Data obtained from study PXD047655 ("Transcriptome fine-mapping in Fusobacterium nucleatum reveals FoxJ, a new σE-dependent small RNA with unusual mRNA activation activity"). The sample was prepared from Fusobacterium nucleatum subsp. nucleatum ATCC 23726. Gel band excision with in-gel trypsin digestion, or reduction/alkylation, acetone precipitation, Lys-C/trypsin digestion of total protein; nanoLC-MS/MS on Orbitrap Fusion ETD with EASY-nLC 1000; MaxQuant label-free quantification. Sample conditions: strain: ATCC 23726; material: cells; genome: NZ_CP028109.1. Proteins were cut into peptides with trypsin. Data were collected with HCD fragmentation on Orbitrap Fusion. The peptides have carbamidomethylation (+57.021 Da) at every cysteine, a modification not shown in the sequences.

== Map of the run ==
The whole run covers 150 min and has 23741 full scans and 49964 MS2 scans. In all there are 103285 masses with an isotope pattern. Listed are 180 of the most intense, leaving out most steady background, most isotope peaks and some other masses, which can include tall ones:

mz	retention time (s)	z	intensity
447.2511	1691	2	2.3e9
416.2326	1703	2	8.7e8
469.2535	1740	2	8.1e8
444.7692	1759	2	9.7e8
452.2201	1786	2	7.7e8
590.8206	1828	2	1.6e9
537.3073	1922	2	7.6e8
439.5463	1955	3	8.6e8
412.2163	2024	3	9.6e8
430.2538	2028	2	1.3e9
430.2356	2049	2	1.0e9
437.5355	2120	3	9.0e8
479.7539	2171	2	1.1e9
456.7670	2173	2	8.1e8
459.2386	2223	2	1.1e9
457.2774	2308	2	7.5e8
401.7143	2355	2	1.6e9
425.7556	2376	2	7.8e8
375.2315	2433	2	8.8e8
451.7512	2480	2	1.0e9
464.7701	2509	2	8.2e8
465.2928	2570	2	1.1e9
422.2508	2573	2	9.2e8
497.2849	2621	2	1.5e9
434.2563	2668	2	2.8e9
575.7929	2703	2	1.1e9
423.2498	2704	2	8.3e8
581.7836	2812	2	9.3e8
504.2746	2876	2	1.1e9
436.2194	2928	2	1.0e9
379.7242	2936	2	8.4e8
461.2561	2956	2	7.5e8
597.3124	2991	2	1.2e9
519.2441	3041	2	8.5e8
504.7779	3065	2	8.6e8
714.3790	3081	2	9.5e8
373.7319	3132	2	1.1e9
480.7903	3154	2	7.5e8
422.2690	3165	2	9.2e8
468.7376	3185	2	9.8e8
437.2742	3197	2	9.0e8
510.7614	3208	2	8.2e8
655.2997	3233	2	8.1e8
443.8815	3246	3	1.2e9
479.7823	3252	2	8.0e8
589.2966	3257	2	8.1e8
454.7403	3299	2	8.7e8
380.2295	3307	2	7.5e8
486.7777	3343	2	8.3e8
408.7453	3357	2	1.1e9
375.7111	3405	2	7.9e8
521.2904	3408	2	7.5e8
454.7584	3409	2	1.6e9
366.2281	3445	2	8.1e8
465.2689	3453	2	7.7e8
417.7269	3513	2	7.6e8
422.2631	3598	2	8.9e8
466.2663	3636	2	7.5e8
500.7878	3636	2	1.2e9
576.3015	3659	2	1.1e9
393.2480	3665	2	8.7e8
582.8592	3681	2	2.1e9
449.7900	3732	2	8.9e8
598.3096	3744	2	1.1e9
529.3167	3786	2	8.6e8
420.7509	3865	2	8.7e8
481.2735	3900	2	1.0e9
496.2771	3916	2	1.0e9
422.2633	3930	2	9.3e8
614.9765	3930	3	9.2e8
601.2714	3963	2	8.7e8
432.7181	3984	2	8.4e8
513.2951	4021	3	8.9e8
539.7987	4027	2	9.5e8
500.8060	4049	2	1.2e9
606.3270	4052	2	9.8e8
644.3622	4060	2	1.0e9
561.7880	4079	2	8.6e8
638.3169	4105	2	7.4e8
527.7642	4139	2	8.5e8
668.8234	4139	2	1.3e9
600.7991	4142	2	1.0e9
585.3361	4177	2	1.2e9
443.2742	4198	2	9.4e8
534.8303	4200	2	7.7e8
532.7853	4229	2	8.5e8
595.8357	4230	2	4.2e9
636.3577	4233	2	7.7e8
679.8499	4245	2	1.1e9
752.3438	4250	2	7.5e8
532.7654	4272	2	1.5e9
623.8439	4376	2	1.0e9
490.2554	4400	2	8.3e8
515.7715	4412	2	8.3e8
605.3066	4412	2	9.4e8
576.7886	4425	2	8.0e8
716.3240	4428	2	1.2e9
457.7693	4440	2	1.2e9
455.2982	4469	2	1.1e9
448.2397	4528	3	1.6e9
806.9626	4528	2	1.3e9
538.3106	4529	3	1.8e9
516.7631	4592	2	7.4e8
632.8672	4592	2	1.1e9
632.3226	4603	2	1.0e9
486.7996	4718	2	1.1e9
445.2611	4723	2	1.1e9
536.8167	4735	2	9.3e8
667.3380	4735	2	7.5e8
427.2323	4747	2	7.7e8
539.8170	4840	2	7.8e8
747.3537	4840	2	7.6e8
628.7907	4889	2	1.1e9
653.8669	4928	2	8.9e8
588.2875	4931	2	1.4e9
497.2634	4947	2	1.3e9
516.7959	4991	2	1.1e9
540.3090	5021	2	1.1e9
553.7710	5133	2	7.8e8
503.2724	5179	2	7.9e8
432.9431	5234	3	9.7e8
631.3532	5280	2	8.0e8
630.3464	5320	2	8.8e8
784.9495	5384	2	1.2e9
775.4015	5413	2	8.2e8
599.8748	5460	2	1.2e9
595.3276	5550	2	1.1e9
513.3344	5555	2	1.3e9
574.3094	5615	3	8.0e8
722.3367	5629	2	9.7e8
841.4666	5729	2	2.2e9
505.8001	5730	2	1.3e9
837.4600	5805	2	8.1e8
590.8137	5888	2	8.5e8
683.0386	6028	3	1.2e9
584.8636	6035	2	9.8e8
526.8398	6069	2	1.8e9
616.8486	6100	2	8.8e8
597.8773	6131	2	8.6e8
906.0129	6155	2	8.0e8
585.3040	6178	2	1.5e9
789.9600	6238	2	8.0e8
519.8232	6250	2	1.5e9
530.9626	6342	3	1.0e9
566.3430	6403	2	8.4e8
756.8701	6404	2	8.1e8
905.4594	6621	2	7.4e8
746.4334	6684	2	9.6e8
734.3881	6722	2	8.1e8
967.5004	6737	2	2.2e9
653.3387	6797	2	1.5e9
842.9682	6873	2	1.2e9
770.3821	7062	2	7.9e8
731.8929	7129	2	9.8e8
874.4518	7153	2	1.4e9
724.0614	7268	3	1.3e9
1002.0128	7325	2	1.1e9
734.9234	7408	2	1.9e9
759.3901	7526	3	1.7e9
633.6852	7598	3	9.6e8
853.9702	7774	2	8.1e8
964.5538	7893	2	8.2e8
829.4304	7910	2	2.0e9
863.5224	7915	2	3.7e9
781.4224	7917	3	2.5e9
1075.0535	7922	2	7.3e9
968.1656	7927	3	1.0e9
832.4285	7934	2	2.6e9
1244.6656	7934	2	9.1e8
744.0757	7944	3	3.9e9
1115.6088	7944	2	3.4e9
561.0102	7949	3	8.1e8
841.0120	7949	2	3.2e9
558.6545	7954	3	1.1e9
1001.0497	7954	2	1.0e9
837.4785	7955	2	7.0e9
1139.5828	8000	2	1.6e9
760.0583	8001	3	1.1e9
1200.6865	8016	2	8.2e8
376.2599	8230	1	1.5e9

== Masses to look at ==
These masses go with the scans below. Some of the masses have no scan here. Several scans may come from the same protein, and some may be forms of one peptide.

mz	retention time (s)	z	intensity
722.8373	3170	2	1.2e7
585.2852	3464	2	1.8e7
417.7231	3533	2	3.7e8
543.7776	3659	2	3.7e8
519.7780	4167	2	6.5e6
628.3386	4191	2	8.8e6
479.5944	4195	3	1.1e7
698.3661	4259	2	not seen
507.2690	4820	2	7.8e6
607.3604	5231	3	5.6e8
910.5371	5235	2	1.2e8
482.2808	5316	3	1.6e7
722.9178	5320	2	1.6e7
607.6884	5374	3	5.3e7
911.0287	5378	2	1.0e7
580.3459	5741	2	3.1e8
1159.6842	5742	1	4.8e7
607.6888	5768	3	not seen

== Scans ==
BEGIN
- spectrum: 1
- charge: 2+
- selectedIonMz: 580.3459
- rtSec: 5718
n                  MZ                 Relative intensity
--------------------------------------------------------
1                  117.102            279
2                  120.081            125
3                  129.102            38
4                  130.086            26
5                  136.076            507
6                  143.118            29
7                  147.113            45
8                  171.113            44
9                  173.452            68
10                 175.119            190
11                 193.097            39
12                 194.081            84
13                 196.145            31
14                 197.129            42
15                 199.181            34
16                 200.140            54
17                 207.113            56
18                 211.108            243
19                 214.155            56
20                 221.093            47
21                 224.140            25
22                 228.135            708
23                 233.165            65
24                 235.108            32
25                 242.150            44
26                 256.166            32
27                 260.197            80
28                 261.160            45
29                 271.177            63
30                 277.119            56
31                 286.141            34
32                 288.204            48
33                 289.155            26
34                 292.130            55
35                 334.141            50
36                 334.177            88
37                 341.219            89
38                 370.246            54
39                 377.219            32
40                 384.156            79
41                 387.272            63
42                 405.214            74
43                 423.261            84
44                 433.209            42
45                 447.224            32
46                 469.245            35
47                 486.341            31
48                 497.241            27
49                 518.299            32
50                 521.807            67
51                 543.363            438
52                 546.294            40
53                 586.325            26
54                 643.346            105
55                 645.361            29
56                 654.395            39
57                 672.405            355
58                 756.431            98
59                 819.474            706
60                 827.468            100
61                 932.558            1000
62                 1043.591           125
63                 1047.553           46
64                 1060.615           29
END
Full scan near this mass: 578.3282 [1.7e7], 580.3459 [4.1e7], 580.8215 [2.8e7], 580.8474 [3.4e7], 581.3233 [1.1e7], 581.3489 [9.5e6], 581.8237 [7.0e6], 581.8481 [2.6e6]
Suggested sequence: VQLFEGVVIR, 0.99
Ions assigned:
932.558: y8
228.135: b2
819.474: y7
543.363: y5
672.405: y6
211.108: b2-NH3
175.119: y1
120.081: immonium F
1043.591: y9-NH3
341.219: b3
521.807: y9-H2O^2
233.165: int. LF-CO
387.272: y3
271.177: y2-NH3
277.119: int. FE
214.155: int. QL-CO
370.246: y3-NH3
200.140: a2
334.141: int. FEG
288.204: y2
261.160: int. LF
242.150: int. QL
433.209: int. FEGV
654.395: y6-H2O
286.141: int. EGV
256.166: int. GVV
447.224: int. LFEG
486.341: y4
1060.615: y9

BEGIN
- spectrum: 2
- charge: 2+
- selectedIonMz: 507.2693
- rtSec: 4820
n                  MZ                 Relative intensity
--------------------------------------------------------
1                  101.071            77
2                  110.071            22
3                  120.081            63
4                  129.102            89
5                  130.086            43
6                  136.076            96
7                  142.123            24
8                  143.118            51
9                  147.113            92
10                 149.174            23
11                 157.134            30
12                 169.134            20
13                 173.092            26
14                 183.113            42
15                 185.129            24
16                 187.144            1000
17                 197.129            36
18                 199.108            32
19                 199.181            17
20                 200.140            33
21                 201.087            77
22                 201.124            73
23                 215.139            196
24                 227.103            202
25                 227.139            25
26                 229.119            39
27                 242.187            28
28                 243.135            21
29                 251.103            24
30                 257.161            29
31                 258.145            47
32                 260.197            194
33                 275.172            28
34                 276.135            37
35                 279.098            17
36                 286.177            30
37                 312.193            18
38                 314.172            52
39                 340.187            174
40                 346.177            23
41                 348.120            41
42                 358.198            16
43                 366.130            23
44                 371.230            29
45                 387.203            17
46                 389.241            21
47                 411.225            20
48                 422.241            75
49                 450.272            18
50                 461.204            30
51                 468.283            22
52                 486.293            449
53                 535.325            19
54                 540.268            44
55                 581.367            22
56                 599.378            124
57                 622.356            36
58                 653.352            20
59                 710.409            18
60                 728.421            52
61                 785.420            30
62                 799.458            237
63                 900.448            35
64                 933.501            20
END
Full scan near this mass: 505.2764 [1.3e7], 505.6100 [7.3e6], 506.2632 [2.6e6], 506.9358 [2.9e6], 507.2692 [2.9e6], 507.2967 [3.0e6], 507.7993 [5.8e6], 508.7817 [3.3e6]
Suggested sequence: IDYSIFQK, 0.99
Ions assigned:
136.076: immonium Y
147.113: y1
129.102: y1-H2O
101.071: immonium Q
422.241: y3
201.124: a2
120.081: immonium F
258.145: y2-NH3
130.086: y1-NH3
229.119: b2
622.356: y5
900.448: y7
785.420: y6
461.204: b4-H2O
257.161: y2-H2O
275.172: y2
535.325: y4
Probable co-eluting peptide: TLAELPELK (2+, m/z 507.30): b2 215.139, y2 260.197, b3 286.177, y3 389.241, y4 486.293, y5 599.378, y6 728.421, y7 799.458

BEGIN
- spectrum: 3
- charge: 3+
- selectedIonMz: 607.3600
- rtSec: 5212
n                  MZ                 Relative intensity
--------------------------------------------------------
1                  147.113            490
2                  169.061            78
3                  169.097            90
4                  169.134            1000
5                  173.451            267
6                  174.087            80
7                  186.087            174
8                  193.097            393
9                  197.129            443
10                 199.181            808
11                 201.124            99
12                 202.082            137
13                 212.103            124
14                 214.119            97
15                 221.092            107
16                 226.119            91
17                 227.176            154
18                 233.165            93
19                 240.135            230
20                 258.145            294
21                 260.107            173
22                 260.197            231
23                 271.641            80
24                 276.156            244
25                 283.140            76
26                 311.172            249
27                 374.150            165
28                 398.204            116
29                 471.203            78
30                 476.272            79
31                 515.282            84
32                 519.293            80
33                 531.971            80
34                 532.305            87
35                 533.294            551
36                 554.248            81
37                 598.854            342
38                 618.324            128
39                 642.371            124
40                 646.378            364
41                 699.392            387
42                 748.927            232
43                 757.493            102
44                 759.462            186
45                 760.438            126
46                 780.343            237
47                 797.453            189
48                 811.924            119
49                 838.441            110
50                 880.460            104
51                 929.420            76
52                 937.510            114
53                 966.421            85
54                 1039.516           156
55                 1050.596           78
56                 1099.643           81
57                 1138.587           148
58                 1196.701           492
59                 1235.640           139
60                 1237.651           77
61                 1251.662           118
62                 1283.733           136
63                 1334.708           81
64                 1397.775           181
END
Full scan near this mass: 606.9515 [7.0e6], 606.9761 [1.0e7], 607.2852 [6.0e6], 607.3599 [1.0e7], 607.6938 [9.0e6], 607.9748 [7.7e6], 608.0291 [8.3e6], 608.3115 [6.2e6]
Suggested sequence: IIPVNSPNIDRIEVLK, 0.99
Ions assigned:
199.181: a2
1196.701: y10
147.113: y1
699.392: y12^2
598.854: y10^2
311.172: int. PVN
748.927: y13^2
260.197: y2
797.453: y14^2
1397.775: y12
227.176: b2
1283.733: y11
642.371: y11^2
398.204: int. PVNS
757.493: y6
532.305: y14^3 iso1
1099.643: y9
531.971: y14^3
Probable co-eluting peptide: MQNPVTGSGGMLIGTVEK (3+, m/z 606.98): b2 260.107, y2 276.156, b3 374.150, b4 471.203, y4 476.272, y5 533.294, y6 646.378, y7 759.462, b10 929.420

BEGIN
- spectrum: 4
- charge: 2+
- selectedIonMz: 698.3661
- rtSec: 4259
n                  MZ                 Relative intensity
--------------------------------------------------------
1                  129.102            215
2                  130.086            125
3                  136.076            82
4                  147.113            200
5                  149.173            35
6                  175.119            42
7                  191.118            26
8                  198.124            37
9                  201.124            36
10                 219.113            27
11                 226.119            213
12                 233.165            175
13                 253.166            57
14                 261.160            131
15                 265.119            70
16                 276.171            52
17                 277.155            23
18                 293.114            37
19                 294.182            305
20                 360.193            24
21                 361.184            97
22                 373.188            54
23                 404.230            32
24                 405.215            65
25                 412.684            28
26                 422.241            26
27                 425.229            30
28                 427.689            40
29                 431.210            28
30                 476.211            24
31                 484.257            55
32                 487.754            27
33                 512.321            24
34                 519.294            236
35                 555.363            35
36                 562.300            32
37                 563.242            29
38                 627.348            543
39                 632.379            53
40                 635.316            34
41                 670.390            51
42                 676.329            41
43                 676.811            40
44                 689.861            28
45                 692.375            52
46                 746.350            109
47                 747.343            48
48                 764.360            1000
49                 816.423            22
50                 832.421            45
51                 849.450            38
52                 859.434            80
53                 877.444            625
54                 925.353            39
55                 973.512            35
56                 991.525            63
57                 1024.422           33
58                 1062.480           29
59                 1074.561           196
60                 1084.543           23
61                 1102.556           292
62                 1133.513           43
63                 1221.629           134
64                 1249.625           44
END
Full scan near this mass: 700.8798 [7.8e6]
Suggested sequence: EYLRSDIPQFK, 0.99
Ions assigned:
764.360: b6
877.444: b7
294.182: y2
1102.556: b9
519.294: y4
129.102: y1-H2O
226.119: int. PQ
147.113: y1
1074.561: a9
1221.629: a10
130.086: y1-NH3
746.350: b6-H2O
136.076: immonium Y
859.434: b7-H2O
265.119: a2
405.215: y3-NH3
373.188: int. PQF
632.379: y5
276.171: y2-H2O
1249.625: b10
849.450: a7
293.114: b2
198.124: int. PQ-CO
973.512: y8-NH3
562.300: b4
404.230: y3-H2O
689.861: precursor-NH3^2
487.754: b8^2
422.241: y3
1084.543: b9-H2O
277.155: y2-NH3
816.423: y7-H2O

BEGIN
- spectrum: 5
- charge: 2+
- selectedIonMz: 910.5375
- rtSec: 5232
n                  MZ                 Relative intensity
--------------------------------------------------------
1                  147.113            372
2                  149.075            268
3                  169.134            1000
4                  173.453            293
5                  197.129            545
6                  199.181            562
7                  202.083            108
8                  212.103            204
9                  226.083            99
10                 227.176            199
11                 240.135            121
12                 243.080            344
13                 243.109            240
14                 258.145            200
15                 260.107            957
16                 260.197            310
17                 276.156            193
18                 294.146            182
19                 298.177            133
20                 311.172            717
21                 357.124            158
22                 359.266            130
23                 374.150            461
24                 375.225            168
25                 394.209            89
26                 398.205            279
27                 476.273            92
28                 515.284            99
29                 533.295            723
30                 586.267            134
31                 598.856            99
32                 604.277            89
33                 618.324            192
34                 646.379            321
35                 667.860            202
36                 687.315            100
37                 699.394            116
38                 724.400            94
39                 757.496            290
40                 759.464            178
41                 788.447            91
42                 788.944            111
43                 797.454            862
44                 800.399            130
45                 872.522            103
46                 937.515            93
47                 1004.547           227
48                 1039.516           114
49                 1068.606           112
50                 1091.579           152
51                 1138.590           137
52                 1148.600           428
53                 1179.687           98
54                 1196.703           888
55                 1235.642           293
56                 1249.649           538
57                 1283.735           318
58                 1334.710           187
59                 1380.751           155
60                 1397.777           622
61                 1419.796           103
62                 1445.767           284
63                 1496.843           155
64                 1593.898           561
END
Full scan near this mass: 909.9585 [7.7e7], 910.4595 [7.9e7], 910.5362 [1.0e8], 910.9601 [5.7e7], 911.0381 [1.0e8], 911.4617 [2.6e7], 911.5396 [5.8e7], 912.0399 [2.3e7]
Same neutral mass as scan 3, at another charge and at about the same time. The peaks in common include that scan's y2, y6, y10, y10^2, y11, y12, y12^2 and y14^2.
Suggested sequence: IIPVNSPNIDRIEVLK, 0.99
Ions assigned:
1196.703: y10
797.454: y14^2
311.172: int. PVN
1397.777: y12
199.181: a2
1593.898: y14
147.113: y1
1283.735: y11
260.197: y2
757.496: y6
398.205: int. PVNS
227.176: b2
1380.751: y12-NH3
1496.843: y13
359.266: y3
699.394: y12^2
788.944: y14-NH3^2
872.522: y7
598.856: y10^2
788.447: y14-H2O^2

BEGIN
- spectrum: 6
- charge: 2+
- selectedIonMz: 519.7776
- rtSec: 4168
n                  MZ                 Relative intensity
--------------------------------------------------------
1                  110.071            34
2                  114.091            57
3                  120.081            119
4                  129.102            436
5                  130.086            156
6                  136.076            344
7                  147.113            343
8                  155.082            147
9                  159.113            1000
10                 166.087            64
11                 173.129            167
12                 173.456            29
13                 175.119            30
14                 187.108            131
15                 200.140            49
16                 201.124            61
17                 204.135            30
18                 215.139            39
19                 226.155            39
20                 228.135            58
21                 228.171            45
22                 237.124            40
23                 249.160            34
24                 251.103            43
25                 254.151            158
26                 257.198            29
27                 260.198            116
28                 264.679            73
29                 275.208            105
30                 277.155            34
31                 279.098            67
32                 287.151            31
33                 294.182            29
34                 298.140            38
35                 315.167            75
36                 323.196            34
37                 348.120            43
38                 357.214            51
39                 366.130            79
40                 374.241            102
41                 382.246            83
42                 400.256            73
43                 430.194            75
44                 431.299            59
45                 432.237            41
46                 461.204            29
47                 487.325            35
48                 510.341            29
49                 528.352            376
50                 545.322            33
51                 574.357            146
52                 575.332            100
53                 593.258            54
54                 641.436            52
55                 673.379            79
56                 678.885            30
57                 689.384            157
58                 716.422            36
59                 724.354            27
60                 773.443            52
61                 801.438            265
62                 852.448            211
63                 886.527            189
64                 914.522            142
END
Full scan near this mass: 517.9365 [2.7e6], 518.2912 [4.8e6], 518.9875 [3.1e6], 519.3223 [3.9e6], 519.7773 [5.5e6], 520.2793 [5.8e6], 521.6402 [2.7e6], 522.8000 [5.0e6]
Suggested sequence: SVYDSLNIK, 0.99
Ions assigned:
159.113: a2
129.102: y1-H2O
136.076: immonium Y
147.113: y1
852.448: y7
173.129: int. SL-CO
689.384: y6
130.086: y1-NH3
574.357: y5
187.108: b2
260.198: y2
374.241: y3
366.130: int. YDS
430.194: int. DSLN
315.167: int. SLN
279.098: int. YD
201.124: int. SL
228.135: int. LN
357.214: y3-NH3
200.140: int. LN-CO
251.103: int. YD-CO
348.120: int. YDS-H2O
487.325: y4
Probable co-eluting peptide: FRQLAGAGLIPGVKK (3+, m/z 518.99): y2 275.208, y4 431.299, b3 432.237, y5 528.352, b4 545.322, y6 641.436, b6 673.379, b8 801.438, b9 914.522

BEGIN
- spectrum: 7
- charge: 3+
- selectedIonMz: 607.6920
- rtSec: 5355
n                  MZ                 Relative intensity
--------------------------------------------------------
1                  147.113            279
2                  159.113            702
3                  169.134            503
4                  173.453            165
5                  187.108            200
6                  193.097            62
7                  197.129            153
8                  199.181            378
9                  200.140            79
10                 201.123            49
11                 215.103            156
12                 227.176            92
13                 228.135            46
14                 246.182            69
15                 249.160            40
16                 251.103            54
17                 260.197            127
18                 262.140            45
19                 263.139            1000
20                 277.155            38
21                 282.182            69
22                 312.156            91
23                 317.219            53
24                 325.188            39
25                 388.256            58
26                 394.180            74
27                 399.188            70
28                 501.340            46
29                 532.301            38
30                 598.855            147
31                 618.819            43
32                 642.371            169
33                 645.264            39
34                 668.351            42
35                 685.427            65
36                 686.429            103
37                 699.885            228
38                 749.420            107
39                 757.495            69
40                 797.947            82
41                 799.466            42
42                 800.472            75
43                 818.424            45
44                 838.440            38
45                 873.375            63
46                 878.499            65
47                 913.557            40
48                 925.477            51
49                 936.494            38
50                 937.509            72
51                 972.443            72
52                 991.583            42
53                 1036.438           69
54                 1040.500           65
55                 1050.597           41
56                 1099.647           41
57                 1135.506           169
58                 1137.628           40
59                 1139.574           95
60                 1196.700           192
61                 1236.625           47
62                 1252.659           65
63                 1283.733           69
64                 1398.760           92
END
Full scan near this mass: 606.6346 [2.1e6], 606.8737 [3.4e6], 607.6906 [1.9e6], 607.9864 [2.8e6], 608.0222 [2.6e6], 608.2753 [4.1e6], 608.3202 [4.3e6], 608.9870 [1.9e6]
Relative to scan 5, this peptide measures about 0.99 Da heavier. Shared peaks include scan 5's b2, y1, y2, y6, y10, y10^2 and y11. Moved by the same mass, divided by the ion's charge: that scan's y12 to 1398.760, y12^2 to 699.885, y14^2 to 797.947.
Suggested sequence: IIPVN(deam)SPNIDRIEVLK, 0.99
Ions assigned:
199.181: a2
147.113: y1
699.885: y12^2
1196.700: y10
642.371: y11^2
598.855: y10^2
260.197: y2
749.420: y13^2
227.176: b2
1398.760: y12
312.156: int. PVN(deam)
797.947: y14^2
399.188: int. PVN(deam)S
1283.733: y11
757.495: y6
1099.647: y9
325.188: int. PNI
532.301: y14^3

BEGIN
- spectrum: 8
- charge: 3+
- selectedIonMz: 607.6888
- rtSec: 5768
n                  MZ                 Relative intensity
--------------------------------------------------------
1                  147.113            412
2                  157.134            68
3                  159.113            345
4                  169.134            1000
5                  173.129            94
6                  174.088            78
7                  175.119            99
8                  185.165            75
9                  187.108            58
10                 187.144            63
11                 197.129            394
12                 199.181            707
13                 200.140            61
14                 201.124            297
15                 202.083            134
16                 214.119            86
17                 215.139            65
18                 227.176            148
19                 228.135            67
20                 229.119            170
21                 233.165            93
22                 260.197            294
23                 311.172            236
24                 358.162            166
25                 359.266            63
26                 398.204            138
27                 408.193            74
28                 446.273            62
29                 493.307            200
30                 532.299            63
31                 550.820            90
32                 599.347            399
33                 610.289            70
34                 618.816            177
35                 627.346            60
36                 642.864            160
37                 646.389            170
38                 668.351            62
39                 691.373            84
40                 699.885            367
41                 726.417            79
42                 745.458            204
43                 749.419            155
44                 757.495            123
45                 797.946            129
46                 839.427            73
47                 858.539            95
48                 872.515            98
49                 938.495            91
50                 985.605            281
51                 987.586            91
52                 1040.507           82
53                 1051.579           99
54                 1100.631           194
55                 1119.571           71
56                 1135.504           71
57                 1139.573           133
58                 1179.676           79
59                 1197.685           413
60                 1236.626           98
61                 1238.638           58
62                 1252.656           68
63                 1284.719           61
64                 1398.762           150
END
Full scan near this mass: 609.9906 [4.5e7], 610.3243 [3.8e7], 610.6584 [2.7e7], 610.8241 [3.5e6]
Same precursor as scan 7, but 7 min later. A modification may sit on another residue here, which would move the fragments between the two sites. Shared peaks include scan 7's y1, y2, y6, y12, y12^2, y13^2, y14^2 and y14^3.
Suggested sequence: IIPVNSPN(deam)IDRIEVLK, 0.99
Ions assigned:
169.134: int. PV-CO
199.181: a2
1197.685: y10
147.113: y1
599.347: y10^2
197.129: int. PV
699.885: y12^2
201.124: int. N(deam)I-CO
260.197: y2
985.605: y8
311.172: int. PVN
493.307: y8^2
1100.631: y9
229.119: int. N(deam)I
642.864: y11^2
749.419: y13^2
1398.762: y12
227.176: b2
398.204: int. PVNS
202.083: int. NS
797.946: y14^2
757.495: y6
872.515: y7
550.820: y9^2
214.119: int. VN
691.373: y12-NH3^2
1179.676: y10-H2O
174.088: int. NS-CO
610.289: int. PVNSPN(deam)
532.299: y14^3
359.266: y3
1284.719: y11

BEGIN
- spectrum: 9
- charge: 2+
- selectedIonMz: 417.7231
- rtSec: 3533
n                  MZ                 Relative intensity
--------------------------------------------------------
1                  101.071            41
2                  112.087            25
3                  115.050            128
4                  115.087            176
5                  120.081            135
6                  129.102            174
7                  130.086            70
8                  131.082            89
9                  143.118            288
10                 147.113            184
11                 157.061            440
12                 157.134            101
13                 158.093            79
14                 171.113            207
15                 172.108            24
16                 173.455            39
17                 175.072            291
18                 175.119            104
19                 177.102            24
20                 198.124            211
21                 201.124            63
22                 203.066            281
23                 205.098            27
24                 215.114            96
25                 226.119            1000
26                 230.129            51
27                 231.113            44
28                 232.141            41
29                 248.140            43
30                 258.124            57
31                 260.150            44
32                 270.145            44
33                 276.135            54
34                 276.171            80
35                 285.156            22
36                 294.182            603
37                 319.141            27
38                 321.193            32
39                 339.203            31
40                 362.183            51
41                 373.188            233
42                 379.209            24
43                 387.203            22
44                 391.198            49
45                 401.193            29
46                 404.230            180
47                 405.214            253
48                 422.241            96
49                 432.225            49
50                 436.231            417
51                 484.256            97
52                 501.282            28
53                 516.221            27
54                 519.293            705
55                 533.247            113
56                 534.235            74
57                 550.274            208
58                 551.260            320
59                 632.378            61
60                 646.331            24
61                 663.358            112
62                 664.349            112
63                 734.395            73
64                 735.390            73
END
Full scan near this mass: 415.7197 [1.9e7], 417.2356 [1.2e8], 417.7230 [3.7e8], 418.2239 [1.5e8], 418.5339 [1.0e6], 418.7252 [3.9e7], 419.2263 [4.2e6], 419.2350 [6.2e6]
Relative to scan 4, this peptide measures about 561.29 Da lighter. Shared peaks include scan 4's y1, y2, y3, y4 and y5.
Suggested sequence: SDIPQFK, 0.99
Ions assigned:
519.293: y4
294.182: y2
175.072: a2
203.066: b2
405.214: y3-NH3
373.188: int. PQF
147.113: y1
404.230: y3-H2O
129.102: y1-H2O
120.081: immonium F
422.241: y3
276.171: y2-H2O
130.086: y1-NH3
632.378: y5
260.150: y4^2
101.071: immonium Q
339.203: int. IPQ
501.282: y4-H2O

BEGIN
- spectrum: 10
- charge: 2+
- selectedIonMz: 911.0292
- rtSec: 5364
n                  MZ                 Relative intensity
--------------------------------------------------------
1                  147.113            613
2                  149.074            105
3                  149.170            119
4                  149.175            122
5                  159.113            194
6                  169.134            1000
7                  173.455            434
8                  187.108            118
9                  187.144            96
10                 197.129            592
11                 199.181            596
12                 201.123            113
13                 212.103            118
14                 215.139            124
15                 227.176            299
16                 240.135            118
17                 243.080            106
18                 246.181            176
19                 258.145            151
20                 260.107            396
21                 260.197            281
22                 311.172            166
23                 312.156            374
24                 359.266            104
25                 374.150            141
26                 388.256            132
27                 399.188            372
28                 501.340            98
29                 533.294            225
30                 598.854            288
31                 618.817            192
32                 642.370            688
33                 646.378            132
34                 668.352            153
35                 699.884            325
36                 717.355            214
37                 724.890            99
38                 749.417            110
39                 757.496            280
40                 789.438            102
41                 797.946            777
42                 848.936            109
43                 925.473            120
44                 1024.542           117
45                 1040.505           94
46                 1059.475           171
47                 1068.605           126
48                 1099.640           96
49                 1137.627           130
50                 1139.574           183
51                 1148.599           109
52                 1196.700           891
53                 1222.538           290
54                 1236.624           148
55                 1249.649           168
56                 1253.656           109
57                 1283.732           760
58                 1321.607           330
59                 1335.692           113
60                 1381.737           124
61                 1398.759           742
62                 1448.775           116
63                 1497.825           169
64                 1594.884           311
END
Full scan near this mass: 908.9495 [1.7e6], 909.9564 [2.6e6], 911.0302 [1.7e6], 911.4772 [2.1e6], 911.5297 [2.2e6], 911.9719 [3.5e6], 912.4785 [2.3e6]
Same neutral mass as scan 8, at another charge, but 7 min earlier. A modification may sit on another residue here, which would move the fragments between the two sites. The peaks in common include scan 8's y1, y2, y3, y6, y12, y12^2, y13^2 and y14^2.
Suggested sequence: IIPVN(deam)SPNIDRIEVLK, 0.99
Ions assigned:
169.134: int. PV-CO
1196.700: y10
797.946: y14^2
1283.732: y11
1398.759: y12
642.370: y11^2
147.113: y1
199.181: a2
197.129: int. PV
312.156: int. PVN(deam)
399.188: int. PVN(deam)S
699.884: y12^2
1594.884: y14
227.176: b2
598.854: y10^2
260.197: y2
757.496: y6
1497.825: y13
1381.737: y12-NH3
212.103: int. PN
749.417: y13^2
359.266: y3
789.438: y14-NH3^2
1099.640: y9

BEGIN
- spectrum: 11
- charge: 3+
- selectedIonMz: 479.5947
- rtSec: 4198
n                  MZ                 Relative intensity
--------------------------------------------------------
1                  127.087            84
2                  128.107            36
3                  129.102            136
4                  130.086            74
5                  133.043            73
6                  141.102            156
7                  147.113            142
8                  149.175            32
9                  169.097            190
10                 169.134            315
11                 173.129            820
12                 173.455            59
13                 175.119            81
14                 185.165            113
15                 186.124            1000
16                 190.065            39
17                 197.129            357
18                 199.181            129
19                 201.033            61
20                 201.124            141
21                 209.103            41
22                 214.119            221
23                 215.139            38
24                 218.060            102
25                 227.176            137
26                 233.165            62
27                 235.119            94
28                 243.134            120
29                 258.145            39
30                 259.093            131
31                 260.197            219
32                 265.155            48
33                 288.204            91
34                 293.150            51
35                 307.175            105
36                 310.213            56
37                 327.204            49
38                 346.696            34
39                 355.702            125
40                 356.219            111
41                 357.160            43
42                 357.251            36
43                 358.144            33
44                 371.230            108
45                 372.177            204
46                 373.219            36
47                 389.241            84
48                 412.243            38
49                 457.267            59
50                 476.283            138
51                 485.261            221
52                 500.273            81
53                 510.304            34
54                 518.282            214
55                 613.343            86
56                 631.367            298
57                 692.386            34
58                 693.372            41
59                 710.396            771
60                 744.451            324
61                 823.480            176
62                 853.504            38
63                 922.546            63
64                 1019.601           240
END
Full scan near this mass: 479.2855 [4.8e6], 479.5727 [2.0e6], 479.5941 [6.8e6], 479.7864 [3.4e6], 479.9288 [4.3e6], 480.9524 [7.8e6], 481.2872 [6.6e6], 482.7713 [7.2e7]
Suggested sequence: SLGCPVLPHSLTR, 0.99
Ions assigned:
186.124: y3-H2O^2
173.129: a2
710.396: y6
197.129: int. PV
169.134: int. PV-CO
1019.601: y9
823.480: y7
201.124: b2
476.283: y4
355.702: y6^2
307.175: y5^2
218.060: int. GC
235.119: int. PH
613.343: y5
175.119: y1
133.043: immonium C(cam)
922.546: y8
310.213: int. PVL
357.160: int. CPV
693.372: y6-NH3
190.065: int. GC-CO
258.145: b3
412.243: y7^2
215.139: int. LT
692.386: y6-H2O
510.304: y9^2
346.696: y6-H2O^2
Probable co-eluting peptide: NVIIEEIK (2+, m/z 479.28): y1 147.113, b2 214.119, y2 260.197, b3 327.204, y3 389.241, y4 518.282, y5 631.367, y6 744.451

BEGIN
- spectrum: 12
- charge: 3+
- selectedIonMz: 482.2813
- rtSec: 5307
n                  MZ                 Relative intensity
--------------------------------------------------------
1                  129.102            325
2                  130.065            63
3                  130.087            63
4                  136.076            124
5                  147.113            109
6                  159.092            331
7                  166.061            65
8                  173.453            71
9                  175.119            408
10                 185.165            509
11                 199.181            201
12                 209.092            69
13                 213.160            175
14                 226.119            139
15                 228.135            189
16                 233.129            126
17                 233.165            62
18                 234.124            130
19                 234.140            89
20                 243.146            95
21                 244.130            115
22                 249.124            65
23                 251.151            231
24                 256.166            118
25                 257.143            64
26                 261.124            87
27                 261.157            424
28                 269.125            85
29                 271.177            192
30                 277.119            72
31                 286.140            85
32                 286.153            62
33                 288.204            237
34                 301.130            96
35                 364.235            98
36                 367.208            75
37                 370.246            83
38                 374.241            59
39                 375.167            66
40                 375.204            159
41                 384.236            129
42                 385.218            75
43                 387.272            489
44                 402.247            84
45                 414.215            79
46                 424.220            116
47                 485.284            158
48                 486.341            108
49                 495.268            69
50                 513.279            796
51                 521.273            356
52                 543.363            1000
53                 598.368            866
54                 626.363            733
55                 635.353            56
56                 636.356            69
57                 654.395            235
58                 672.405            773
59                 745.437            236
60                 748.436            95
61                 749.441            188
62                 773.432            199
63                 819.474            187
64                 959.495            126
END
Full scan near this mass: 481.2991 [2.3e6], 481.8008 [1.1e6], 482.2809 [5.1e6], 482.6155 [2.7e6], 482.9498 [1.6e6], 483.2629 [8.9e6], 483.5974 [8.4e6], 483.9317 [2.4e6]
Relative to scan 1, this peptide measures about 285.14 Da heavier. Shared peaks include scan 1's y1, y2, y3, y4, y5, y6 and y7. Moved by the same mass: scan 1's b2 to 513.279 (b4 here), b3 to 626.363 (b5 here).
Suggested sequence: ERVQLFEGVVIR, 0.99
Ions assigned:
543.363: y5
598.368: a5
513.279: b4
672.405: y6
626.363: b5
185.165: int. VI-CO
387.272: y3
175.119: y1
521.273: b9-NH3^2
288.204: y2
745.437: a6
654.395: y6-H2O
773.432: b6
271.177: y2-NH3
228.135: int. VQ
819.474: y7
213.160: int. VI
485.284: a4
384.236: int. RVQ
959.495: b8
256.166: int. GVV
486.341: y4
269.125: b2-NH3
286.140: int. EGV
370.246: y3-NH3
367.208: b3-H2O
385.218: b3
277.119: int. FE
495.268: b4-H2O
249.124: int. FE-CO
257.143: b4^2
286.153: b2

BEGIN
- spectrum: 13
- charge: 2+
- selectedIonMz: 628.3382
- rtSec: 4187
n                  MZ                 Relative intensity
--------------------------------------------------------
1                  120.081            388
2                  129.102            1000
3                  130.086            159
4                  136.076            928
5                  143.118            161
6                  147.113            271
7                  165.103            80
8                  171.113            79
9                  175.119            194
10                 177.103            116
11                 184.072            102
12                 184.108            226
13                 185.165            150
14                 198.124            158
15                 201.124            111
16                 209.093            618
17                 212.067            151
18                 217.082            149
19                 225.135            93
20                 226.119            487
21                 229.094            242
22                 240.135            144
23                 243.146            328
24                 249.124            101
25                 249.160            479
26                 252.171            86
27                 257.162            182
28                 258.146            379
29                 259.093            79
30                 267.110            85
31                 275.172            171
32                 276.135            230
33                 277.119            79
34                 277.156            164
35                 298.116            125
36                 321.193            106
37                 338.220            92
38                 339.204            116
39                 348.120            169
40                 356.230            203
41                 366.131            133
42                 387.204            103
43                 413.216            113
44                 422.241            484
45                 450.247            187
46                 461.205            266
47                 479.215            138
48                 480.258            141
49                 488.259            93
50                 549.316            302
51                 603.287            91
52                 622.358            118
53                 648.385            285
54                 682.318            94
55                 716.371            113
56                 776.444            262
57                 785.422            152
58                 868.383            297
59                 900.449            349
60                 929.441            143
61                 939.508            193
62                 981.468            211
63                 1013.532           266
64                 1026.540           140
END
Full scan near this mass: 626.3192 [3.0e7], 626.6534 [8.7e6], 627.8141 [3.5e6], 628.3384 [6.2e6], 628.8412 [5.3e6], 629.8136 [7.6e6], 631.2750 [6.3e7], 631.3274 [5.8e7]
Against scan 2, the neutral mass is about 242.14 Da heavier. Recurring here: scan 2's y1, y2, y3, y5, y6 and y7.
Suggested sequence: NKIDYSIFQK, 0.99
Ions assigned:
129.102: y1-H2O
136.076: immonium Y
226.119: b2-NH3
422.241: y3
120.081: immonium F
258.146: y2-NH3
900.449: y7
243.146: b2
147.113: y1
1013.532: y8
356.230: b3
257.162: y2-H2O
275.172: y2
348.120: int. DYS-H2O
130.086: y1-NH3
785.422: y6
479.215: int. IDYS
366.131: int. DYS
622.358: y5
339.204: b3-NH3
225.135: b2-H2O
338.220: b3-H2O
Probable co-eluting peptide: IYIGESDTGFR (2+, m/z 629.31): y1 175.119, b2 277.156, y4 480.258, y6 682.318, y8 868.383, y9 981.468

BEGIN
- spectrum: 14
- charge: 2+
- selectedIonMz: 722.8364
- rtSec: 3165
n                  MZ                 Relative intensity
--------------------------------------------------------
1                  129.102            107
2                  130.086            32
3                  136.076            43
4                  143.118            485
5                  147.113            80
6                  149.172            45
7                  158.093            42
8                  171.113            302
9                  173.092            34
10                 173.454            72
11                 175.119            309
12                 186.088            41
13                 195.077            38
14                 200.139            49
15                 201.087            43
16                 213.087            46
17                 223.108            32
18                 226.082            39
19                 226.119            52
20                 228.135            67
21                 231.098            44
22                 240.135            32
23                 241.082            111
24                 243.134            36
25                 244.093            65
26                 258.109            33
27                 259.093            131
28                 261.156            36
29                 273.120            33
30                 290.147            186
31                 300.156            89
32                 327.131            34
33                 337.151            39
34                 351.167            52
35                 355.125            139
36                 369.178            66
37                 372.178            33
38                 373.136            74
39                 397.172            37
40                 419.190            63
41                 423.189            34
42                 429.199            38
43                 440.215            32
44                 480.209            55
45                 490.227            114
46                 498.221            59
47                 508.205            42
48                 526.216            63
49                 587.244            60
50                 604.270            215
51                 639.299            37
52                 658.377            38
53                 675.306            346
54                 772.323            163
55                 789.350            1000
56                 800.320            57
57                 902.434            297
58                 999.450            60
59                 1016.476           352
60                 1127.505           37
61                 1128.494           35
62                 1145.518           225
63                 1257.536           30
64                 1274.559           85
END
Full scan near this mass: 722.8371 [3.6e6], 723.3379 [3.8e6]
Suggested sequence: GLEENINANAEDR, 0.99
Ions assigned:
789.350: y7
143.118: a2
1016.476: y9
675.306: y6
175.119: y1
171.113: b2
902.434: y8
1145.518: y10
604.270: y5
290.147: y2
772.323: y7-NH3
355.125: int. EEN-H2O
259.093: int. EE
490.227: y4
241.082: int. EE-H2O
300.156: b3
1274.559: y11
373.136: int. EEN
228.135: int. NI
244.093: int. EN
419.190: y3
526.216: b5-NH3
999.450: y9-NH3
587.244: y5-NH3
200.139: int. NI-CO
231.098: int. EE-CO
201.087: int. AE
158.093: y1-NH3
186.088: int. NA
226.082: int. EN-H2O
429.199: b4
1127.505: y10-H2O
639.299: b6-NH3
243.134: int. LE
1128.494: y10-NH3
173.092: int. AE-CO
372.178: int. LEE
273.120: y2-NH3
1257.536: y11-NH3

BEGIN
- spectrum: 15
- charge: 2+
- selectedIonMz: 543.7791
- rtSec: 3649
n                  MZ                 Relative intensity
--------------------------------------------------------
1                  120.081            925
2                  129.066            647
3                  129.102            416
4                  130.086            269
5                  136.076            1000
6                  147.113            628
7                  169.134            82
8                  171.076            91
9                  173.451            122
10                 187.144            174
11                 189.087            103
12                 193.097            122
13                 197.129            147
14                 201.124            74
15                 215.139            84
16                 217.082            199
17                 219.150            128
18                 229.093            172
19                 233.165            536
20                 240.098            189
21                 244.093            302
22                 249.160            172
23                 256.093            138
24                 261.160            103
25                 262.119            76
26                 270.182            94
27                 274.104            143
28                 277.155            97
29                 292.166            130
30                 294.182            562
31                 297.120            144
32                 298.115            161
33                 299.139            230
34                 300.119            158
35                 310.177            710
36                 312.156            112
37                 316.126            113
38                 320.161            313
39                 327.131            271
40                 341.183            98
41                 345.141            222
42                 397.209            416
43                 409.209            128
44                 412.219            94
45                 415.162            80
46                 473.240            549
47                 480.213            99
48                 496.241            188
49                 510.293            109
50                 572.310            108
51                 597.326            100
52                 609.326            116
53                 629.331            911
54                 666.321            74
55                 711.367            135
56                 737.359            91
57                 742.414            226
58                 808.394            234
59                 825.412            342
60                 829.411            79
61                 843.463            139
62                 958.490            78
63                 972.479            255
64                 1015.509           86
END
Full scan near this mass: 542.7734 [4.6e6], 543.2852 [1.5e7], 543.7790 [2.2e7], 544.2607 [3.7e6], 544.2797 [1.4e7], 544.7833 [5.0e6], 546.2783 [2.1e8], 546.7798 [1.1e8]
Suggested sequence: AGDTIGVYYK, 0.99
Ions assigned:
136.076: immonium Y
629.331: y5
310.177: y2
129.066: b2
147.113: y1
473.240: y3
129.102: y1-H2O
320.161: int. GVY
244.093: b3
327.131: b4-H2O
130.086: y1-NH3
742.414: y6
345.141: b4
217.082: int. DT
187.144: int. TI-CO
197.129: int. TI-H2O
274.104: int. GDT
843.463: y7
256.093: int. GDT-H2O
292.166: y2-H2O
572.310: y4
189.087: int. DT-CO
270.182: int. IGV
1015.509: y9
215.139: int. TI
958.490: y8

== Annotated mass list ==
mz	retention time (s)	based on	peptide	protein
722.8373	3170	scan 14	GLEENINANAEDR	L,D-transpeptidase catalytic domain protein (D5RBJ0)
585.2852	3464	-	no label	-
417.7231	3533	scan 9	SDIPQFK	rplS
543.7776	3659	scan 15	AGDTIGVYYK	rplS
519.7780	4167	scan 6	SVYDSLNIK	L,D-transpeptidase catalytic domain protein (D5RBJ0)
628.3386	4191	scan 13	NKIDYSIFQK	L,D-transpeptidase catalytic domain protein (D5RBJ0)
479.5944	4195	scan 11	SLGCPVLPHSLTR	L,D-transpeptidase catalytic domain protein (D5RBJ0)
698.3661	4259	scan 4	EYLRSDIPQFK	rplS
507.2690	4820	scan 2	IDYSIFQK	L,D-transpeptidase catalytic domain protein (D5RBJ0)
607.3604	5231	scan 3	IIPVNSPNIDRIEVLK	rplS
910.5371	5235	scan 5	IIPVNSPNIDRIEVLK	rplS
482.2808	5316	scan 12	ERVQLFEGVVIR	rplS
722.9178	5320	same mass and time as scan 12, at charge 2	ERVQLFEGVVIR	rplS
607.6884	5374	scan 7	IIPVN(deam)SPNIDRIEVLK	rplS
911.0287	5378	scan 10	IIPVN(deam)SPNIDRIEVLK	rplS
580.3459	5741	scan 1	VQLFEGVVIR	rplS
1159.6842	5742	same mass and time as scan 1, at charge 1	VQLFEGVVIR	rplS
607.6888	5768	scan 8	IIPVNSPN(deam)IDRIEVLK	rplS

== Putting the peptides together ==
- Scans 1, 3, 4, 5, 7, 8, 9, 10, 12 and 15: 6 peptides of Large ribosomal subunit protein bL19 (rplS, Q8RG80). These scans cover residues 12-32, 39-50 and 74-89 of its 116 residues.
- Scans 2, 6, 11, 13 and 14: 5 peptides of L,D-transpeptidase catalytic domain protein (HMPREF0397_0575, D5RBJ0). These scans cover residues 49-67, 159-171 and 195-207 of its 414 residues.